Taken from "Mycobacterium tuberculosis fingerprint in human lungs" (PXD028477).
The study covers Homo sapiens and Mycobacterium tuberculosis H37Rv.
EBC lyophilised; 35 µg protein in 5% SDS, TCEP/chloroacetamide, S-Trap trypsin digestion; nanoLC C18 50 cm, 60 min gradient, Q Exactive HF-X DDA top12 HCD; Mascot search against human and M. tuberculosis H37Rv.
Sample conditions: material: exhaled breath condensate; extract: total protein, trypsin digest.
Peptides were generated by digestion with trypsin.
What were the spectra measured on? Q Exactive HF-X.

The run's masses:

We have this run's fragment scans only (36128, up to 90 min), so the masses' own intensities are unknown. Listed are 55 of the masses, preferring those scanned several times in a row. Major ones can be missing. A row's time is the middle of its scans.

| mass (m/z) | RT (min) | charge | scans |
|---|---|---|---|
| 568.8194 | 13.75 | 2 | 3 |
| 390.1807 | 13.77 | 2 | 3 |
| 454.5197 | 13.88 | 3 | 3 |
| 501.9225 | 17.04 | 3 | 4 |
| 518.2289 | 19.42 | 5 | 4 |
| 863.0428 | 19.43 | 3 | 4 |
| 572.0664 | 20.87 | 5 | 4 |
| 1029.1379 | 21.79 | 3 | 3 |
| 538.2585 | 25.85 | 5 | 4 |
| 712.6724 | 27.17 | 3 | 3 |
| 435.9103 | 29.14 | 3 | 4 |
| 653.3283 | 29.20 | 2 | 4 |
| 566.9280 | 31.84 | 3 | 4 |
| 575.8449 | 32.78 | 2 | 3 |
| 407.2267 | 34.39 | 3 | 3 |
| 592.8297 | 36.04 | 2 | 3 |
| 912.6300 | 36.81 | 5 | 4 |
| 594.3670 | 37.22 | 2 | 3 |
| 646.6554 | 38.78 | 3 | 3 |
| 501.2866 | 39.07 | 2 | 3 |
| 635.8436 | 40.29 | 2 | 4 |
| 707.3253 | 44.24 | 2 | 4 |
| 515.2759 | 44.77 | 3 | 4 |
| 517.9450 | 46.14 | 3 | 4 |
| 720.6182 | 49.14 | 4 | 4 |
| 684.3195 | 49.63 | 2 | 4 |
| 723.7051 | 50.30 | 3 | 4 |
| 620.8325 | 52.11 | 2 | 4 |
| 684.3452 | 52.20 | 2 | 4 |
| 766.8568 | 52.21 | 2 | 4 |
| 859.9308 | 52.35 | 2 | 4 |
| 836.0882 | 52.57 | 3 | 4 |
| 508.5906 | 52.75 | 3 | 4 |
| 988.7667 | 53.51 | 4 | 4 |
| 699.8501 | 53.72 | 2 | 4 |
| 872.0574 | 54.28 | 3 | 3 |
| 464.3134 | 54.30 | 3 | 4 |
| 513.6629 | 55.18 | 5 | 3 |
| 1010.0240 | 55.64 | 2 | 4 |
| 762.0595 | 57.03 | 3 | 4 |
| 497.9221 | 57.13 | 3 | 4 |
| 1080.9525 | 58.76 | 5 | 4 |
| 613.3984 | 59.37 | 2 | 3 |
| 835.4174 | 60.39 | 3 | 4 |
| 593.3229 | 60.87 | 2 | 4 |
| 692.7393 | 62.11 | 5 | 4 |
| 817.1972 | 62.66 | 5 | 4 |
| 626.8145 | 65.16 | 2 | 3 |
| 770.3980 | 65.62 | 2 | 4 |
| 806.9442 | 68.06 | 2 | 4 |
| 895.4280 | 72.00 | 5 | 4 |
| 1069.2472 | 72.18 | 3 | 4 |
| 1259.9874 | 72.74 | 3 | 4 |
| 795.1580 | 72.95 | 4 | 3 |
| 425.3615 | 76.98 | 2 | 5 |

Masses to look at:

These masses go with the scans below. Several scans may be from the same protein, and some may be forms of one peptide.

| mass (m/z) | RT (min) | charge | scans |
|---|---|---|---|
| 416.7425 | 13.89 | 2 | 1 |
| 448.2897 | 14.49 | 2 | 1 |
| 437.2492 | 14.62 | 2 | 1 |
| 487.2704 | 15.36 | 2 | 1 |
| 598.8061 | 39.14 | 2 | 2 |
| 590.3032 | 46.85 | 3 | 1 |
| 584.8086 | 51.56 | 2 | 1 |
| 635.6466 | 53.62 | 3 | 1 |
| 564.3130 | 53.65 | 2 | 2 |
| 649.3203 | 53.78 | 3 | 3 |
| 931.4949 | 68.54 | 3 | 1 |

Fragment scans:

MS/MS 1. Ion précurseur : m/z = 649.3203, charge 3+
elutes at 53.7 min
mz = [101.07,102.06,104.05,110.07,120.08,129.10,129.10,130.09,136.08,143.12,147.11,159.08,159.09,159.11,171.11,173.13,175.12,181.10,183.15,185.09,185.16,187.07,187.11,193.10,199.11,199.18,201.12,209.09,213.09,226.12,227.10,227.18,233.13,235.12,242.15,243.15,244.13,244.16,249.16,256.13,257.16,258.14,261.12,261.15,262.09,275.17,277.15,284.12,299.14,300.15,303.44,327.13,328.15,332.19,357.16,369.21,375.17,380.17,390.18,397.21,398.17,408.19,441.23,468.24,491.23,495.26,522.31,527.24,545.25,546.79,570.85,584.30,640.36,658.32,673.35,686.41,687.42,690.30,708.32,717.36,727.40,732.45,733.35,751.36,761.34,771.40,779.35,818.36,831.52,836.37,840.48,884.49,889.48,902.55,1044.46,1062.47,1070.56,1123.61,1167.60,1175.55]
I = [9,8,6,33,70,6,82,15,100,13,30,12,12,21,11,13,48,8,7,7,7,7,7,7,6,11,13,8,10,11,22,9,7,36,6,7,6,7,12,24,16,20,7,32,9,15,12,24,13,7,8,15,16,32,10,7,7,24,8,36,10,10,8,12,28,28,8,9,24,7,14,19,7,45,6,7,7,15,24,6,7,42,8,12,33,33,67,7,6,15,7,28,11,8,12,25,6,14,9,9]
Annotation: y1 +K 147.11 | y2 +N 261.15 | y3 +A 332.19 | y4 +Y 495.26 | y5 +Y 658.32 | y6 +L 771.40 | y7 +L 884.49 | y8 +E(+57.02) 1070.56 | y9 +P 1167.60 | y9++ 584.30 | b2 +HP 235.12 | b4 +YF 545.25 | b5 +Y 708.32 | b6 +A 779.35 | b6++ 390.18 | b8 +PE(+57.02) 1062.47 | b9 +L 1175.55 | y1-H2O 129.10 | y1-NH3 130.09 | y2-H2O 243.15 | y2-NH3 244.13 | b3-H2O 380.17 | b4-H2O 527.24 | b5-H2O 690.30 | b6-H2O 761.34 | b8-H2O 1044.46 | a6 751.36 | int. LL-CO 199.18 | int. LL 227.18 | int. PY-CO 233.13 | int. LY-CO 249.16 | int. PE(+57.02)-CO 256.13 | int. PY 261.12 | int. LY 277.15 | int. PE(+57.02) 284.12 | int. YY-CO 299.14 | int. E(+57.02)L 300.15 | int. YY 327.13 | int. PE(+57.02)L 397.21 | int. YYA 398.17 | int. PYF 408.19 | int. APE(+57.02)L 468.24 | int. PE(+57.02)LLY 673.35 | immonium H 110.07 | immonium F 120.08 | immonium Y 136.08
Assignment: HPYFYAPE(+57.02)LLYYANK
Confidence in the match: high, 90%
Not ruled out: none

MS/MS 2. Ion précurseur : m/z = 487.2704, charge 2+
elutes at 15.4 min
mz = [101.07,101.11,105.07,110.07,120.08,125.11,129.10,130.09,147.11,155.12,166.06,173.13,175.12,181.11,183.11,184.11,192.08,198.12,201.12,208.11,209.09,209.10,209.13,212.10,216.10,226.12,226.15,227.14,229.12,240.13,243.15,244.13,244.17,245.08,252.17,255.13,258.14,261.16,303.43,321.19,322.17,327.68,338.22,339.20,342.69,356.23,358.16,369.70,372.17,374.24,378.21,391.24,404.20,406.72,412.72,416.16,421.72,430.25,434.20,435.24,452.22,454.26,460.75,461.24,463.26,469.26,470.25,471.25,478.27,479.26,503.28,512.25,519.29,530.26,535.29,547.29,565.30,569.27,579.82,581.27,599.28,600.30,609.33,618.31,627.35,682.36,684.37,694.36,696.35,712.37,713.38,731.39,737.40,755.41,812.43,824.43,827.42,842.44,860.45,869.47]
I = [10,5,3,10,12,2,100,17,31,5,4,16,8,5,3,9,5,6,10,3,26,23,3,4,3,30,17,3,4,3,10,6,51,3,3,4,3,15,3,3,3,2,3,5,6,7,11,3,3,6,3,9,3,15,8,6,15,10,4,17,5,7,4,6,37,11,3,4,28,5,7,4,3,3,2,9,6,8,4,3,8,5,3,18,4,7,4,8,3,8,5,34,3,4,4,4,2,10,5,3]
Annotation: y1 +K 147.11 | y2 +N 261.16 | y3 +L 374.24 | y4 +E 503.28 | y5 +D 618.31 | y6 +L 731.39 | y7++ +K 430.25 | b2 +NK 243.15 | b3 +L 356.23 | b5 +DE 600.30 | b6 +L 713.38 | b7 +N 827.42 | y1-H2O 129.10 | y1-NH3 130.09 | y2-NH3 244.13 | b2-NH3 226.12 | b3-H2O 338.22 | b3-NH3 339.20 | b6-NH3 696.35 | precursor-H2O++ 478.27 | int. LDE 358.16 | int. LDEL 471.25 | immonium K 101.11
Assignment: NKLDELNK
Confidence in the match: very high, 99%
Not ruled out: none

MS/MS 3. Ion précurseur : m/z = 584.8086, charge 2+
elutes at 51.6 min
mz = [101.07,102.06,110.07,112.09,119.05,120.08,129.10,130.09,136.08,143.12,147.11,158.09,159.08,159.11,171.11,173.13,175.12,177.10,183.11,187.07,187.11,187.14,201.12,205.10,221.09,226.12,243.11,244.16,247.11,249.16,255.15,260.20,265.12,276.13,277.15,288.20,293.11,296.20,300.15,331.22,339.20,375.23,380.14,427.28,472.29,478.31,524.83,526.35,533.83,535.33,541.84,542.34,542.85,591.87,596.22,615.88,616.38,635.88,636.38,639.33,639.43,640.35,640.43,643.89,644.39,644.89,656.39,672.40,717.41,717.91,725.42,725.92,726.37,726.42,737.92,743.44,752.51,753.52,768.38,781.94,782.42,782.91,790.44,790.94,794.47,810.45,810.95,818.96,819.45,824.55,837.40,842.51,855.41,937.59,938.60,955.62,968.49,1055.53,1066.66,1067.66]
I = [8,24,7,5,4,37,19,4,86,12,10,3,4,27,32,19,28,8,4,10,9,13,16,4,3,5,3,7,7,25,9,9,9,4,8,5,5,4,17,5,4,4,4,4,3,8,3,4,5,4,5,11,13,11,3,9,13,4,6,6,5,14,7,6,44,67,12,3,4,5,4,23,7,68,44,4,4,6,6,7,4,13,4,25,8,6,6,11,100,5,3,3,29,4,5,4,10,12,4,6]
Annotation: y1 +K 147.11 | y2 +L 260.20 | y3 +D 375.23 | y5 +TY 639.33 | y6 +E 768.38 | y7 +S 855.41 | y8 +I 968.49 | y9 +S 1055.53 | b2 +LS 201.12 | y1-H2O 129.10 | y1-NH3 130.09 | y7-H2O 837.40 | b2-H2O 183.11 | b3-H2O 296.20 | a2 173.13 | immonium E 102.06 | immonium Y 136.08
Assignment: LSISETYDLK
Confidence in the match: very high, 99%
Not ruled out: none

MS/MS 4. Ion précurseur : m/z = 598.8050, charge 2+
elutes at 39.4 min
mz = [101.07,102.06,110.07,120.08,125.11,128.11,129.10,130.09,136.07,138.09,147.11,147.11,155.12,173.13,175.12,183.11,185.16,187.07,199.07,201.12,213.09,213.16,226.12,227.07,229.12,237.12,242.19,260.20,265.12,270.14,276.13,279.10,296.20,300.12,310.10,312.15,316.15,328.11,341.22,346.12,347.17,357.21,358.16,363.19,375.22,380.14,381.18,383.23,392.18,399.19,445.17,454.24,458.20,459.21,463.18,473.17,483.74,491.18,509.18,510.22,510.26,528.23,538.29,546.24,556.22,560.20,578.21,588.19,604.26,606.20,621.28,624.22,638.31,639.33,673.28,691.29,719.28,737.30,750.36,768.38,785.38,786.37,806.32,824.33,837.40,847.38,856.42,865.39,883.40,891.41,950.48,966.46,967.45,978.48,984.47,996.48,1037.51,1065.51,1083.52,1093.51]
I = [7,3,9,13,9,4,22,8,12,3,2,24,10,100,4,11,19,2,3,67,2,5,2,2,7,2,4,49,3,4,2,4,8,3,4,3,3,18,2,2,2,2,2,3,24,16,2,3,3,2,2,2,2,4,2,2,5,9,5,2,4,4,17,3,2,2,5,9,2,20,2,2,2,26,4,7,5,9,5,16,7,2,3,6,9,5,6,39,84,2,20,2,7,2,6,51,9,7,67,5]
Relative to scan 3, this peptide measures about 27.99 Da heavier. Shared peaks include scan 3's b2, y1, y2, y3, y5 and y6. Shifted by that mass: scan 3's y7 to 883.40, y8 to 996.48, y9 to 1083.52.
Annotation: y1 +K 147.11 | y2 +L 260.20 | y3 +D 375.22 | y4 +Y 538.29 | y5 +T 639.33 | y6 +E 768.38 | y7 +S(+27.99) 883.40 | y8 +I 996.48 | y9 +S 1083.52 | b2 +LS 201.12 | y1-H2O 129.10 | y1-NH3 130.09 | y2-H2O 242.19 | y3-H2O 357.21 | y6-H2O 750.36 | y7-H2O 865.39 | y8-H2O 978.48 | y9-H2O 1065.51 | b2-H2O 183.11 | b3-H2O 296.20 | a2 173.13 | int. IS(+27.99) 229.12 | int. TY-CO 237.12 | int. TY 265.12 | int. YD 279.10 | int. SIS(+27.99) 316.15 | int. S(+27.99)ET-H2O 328.11 | int. S(+27.99)ET 346.12 | int. IS(+27.99)E 358.16 | int. TYD 380.14 | int. YDL 392.18 | int. IS(+27.99)ET 459.21 | int. S(+27.99)ETY 509.18 | immonium E 102.06 | immonium Y 136.07
Assignment: LSIS(+27.99)ETYDLK
Confidence in the match: high, 90%
Not ruled out: none

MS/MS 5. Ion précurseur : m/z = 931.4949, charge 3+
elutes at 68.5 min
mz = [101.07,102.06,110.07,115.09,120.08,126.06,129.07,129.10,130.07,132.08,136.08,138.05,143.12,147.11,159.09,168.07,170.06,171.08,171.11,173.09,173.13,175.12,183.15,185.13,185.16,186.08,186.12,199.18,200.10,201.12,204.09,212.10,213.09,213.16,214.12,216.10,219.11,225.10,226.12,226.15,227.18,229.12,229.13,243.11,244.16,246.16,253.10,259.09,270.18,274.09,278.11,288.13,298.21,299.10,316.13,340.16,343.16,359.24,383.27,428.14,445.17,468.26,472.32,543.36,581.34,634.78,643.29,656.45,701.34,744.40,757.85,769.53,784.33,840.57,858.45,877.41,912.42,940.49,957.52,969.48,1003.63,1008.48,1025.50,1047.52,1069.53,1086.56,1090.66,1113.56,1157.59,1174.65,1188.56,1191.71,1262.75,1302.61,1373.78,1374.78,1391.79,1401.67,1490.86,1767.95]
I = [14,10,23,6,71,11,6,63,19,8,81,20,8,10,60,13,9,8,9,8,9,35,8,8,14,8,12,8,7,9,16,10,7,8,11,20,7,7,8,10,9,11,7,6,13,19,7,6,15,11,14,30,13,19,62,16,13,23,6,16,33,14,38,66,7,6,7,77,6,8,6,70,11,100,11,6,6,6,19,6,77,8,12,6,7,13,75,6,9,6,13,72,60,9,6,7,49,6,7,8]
Annotation: y1 +R 175.12 | y2 +A 246.16 | y3 +L 359.24 | y4 +L 472.32 | y5 +A 543.36 | y6 +L 656.45 | y7 +L 769.53 | y8 +A 840.57 | y9 +Y 1003.63 | y10 +S 1090.66 | y11 +T 1191.71 | y12 +A 1262.75 | y13 +E 1391.79 | y14 +V 1490.86 | y16 +YN 1767.95 | y21++ 1174.65 | b2 +WE 316.13 | b3 +E 445.17 | b6 +PNQ 784.33 | b7 +K 912.42 | b8 +L 1025.50 | b9 +Y 1188.56 | b10 +N 1302.61 | b11 +V 1401.67 | b11++ 701.34 | y2-NH3 229.13 | y13-H2O 1373.78 | b8-NH3 1008.48 | b10-NH3++ 643.29 | a2 288.13 | int. AT 173.09 | int. AL 185.13 | int. NV-CO 186.12 | int. LL-CO 199.18 | int. VE-CO 201.12 | int. PN 212.10 | int. NV 214.12 | int. LL 227.18 | int. VE 229.12 | int. NQ 243.11 | int. EE 259.09 | int. YN 278.11 | int. ALL 298.21 | int. PNQ 340.16 | int. NVE 343.16 | int. PNQK 468.26 | int. PNQKL 581.34 | int. PNQKLY 744.40 | immonium Q 101.07 | immonium E 102.06 | immonium Y 136.08 | immonium W 159.09 | y13-H2O 13C 1374.78
Assignment: WEEPNQKLYNVEATSYALLALLAR
Confidence in the match: very high, 99%
Not ruled out: none

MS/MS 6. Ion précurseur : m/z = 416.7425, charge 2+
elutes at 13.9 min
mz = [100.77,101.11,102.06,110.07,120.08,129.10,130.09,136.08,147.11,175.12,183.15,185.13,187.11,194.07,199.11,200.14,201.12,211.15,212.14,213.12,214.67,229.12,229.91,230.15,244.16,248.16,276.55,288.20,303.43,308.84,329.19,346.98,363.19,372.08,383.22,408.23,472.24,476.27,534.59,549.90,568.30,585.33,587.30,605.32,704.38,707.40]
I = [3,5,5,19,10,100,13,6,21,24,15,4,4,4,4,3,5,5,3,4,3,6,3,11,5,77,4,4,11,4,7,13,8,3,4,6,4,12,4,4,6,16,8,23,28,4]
Annotation: y1 +K 147.11 | y2 +T 248.16 | y3 +D 363.19 | y4 +L 476.27 | y5 +E 605.32 | y6 +V 704.38 | b5 585.33 | y1-H2O 129.10 | y1-NH3 130.09 | y2-H2O 230.15 | y5-H2O 587.30 | b2-NH3 211.15 | b5-NH3 568.30 | a1 101.11 | precursor-NH3++ 408.23 | int. VE-CO 201.12 | int. VE 229.12 | immonium E 102.06
Assignment: KVELDTK
Confidence in the match: very high, 99%
Not ruled out: none

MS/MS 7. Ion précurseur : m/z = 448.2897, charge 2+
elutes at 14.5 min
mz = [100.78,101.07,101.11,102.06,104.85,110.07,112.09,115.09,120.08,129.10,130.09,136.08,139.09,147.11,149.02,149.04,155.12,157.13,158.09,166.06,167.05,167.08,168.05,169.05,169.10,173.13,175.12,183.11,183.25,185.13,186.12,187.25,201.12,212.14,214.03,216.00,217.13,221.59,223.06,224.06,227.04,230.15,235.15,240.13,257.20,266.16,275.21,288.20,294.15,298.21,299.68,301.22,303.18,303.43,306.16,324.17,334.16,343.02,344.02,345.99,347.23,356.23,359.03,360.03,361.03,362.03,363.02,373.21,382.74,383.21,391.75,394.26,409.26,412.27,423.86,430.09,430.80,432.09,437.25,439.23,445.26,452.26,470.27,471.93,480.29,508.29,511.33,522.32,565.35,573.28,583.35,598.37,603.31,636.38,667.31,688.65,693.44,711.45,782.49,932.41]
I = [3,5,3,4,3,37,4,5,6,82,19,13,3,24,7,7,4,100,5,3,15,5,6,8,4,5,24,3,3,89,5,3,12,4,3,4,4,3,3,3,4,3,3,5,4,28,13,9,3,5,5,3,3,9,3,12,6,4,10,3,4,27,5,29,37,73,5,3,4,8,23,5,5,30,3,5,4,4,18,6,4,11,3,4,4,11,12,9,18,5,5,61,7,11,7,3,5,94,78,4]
Annotation: y1 +K 147.11 | y2 +K 275.21 | y3 +H 412.27 | y4 +V 511.33 | y5 +S 598.37 | y5++ 299.68 | y6 +L 711.45 | y6++ 356.23 | y7 +A 782.49 | y7++ 391.75 | b2 +IA 185.13 | b3 +L 298.21 | y1-H2O 129.10 | y1-NH3 130.09 | y2-H2O 257.20 | y3-H2O 394.26 | y6-H2O 693.44 | y6-H2O++ 347.23 | y7-H2O++ 382.74 | a2 157.13 | int. LS-CO 173.13 | int. LS-H2O 183.11 | int. LS 201.12 | int. HK 266.16 | int. SVH-H2O 306.16 | int. SVH 324.17 | int. LSVH 437.25 | int. SVHK 452.26 | immonium K 101.11 | immonium H 110.07
Assignment: IALSVHKK
Confidence in the match: very high, 99%
Not ruled out: none

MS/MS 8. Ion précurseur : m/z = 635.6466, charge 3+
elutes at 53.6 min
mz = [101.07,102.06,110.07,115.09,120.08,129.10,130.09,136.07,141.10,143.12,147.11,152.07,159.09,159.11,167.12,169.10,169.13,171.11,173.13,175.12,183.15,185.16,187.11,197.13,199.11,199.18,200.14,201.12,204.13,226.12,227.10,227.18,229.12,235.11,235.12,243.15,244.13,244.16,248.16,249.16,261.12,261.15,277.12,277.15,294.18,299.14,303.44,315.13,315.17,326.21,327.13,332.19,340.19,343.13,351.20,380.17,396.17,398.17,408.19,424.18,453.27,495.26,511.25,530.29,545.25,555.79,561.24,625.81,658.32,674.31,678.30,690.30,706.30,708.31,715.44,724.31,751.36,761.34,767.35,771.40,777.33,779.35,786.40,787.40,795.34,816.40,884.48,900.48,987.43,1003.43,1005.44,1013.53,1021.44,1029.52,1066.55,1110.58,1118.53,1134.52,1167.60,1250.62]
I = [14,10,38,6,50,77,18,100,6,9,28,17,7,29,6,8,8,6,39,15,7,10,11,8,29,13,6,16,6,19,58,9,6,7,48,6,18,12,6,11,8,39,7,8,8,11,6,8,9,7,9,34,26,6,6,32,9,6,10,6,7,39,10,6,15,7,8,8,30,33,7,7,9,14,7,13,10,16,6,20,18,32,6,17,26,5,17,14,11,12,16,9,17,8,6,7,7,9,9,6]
Annotation: no assignments
Assignment: unidentified

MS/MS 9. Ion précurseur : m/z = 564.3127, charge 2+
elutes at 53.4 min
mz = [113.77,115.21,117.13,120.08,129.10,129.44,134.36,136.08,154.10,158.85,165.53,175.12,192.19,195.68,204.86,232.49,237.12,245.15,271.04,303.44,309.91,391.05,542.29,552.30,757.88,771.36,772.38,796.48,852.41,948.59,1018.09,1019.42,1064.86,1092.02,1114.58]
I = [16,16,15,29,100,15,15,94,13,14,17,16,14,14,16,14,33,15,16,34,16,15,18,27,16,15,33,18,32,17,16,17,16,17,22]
Annotation: no assignments
Assignment: no confident match

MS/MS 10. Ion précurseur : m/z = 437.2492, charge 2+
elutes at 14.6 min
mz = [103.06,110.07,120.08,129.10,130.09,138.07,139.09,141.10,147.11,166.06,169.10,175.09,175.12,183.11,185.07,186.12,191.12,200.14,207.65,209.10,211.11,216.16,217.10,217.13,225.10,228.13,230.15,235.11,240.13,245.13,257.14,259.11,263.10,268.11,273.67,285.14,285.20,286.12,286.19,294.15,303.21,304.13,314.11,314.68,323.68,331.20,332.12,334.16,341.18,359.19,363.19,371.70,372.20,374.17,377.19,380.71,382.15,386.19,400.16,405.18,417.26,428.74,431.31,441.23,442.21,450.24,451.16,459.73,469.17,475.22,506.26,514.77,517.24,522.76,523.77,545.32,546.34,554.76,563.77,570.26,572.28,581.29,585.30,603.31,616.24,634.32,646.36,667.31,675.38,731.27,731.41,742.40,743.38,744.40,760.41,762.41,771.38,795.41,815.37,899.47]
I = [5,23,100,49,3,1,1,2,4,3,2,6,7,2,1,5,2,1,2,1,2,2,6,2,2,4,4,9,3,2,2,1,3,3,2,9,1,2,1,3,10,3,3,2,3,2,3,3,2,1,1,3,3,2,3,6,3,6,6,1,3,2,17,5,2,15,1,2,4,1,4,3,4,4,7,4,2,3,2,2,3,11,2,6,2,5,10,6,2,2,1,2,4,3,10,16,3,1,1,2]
Annotation: y1 +R 175.12 | y2 +K 303.21 | y3 +N 417.26 | y4 +Q 545.32 | y5 +T 646.36 | y5++ 323.68 | y6 +N 760.41 | y6++ 380.71 | b2 +IN 228.13 | y2-H2O 285.20 | y2-NH3 286.19 | y5-H2O++ 314.68 | y6-H2O 742.40 | y6-NH3 743.38 | y6-H2O++ 371.70 | y6-NH3++ 372.20 | b2-NH3 211.11 | a2 200.14 | precursor-NH3++ 428.74
Assignment: INTQNKR
Confidence in the match: high, 90%
Not ruled out: none

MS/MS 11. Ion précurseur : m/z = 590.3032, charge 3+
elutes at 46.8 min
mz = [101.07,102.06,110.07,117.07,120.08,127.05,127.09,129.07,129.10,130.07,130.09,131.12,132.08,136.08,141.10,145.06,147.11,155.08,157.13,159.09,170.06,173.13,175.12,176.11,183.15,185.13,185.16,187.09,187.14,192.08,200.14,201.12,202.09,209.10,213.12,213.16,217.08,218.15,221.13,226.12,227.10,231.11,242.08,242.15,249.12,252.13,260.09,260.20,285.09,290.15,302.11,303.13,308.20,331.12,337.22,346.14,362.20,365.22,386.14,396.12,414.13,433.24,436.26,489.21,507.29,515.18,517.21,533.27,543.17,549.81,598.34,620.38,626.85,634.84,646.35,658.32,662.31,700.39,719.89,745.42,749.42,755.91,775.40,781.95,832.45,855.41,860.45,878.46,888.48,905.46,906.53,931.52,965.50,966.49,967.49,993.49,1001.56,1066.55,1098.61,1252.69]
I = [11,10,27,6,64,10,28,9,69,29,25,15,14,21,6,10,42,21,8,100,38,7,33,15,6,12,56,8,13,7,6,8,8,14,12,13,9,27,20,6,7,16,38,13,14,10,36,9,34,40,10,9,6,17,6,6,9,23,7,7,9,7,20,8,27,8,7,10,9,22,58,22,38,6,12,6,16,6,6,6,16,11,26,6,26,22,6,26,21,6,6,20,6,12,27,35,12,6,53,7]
Annotation: y1 +R 175.12 | y2 +D 290.15 | y4 +KD 533.27 | y5 +E 662.31 | y6 +L 775.40 | y7 +L 888.48 | y8 +L 1001.56 | y9 +P 1098.61 | y9++ 549.81 | y10++ +P 598.34 | y11 +G 1252.69 | y11++ 626.85 | y12++ +W 719.89 | b2 +GS 145.06 | b3 +D 260.09 | b4 +A 331.12 | b5 +W 517.21 | b2-H2O 127.05 | b3-H2O 242.08 | a2 117.07 | a4 303.13 | a5 489.21 | int. GPP 252.13 | int. PPL 308.20 | int. GPPL 365.22 | immonium E 102.06 | immonium W 159.09
Assignment: GSDAWGPPLLLEKDDR
Confidence in the match: very high, 99%
Not ruled out: none

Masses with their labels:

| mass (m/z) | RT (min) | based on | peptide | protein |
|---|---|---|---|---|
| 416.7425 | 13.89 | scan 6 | KVELDTK | - |
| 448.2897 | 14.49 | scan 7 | IALSVHKK | COL5A1 |
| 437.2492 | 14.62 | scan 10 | INTQNKR | - |
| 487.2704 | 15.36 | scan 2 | NKLDELNK | ENPP2 |
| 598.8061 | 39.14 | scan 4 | LSIS(+27.99)ETYDLK | - |
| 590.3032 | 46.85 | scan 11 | GSDAWGPPLLLEKDDR | - |
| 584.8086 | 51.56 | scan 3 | LSISETYDLK | - |
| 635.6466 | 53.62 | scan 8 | unlabelled | - |
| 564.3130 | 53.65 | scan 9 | unlabelled | - |
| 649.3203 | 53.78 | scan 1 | HPYFYAPE(+57.02)LLYYANK | - |
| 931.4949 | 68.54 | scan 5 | WEEPNQKLYNVEATSYALLALLAR | - |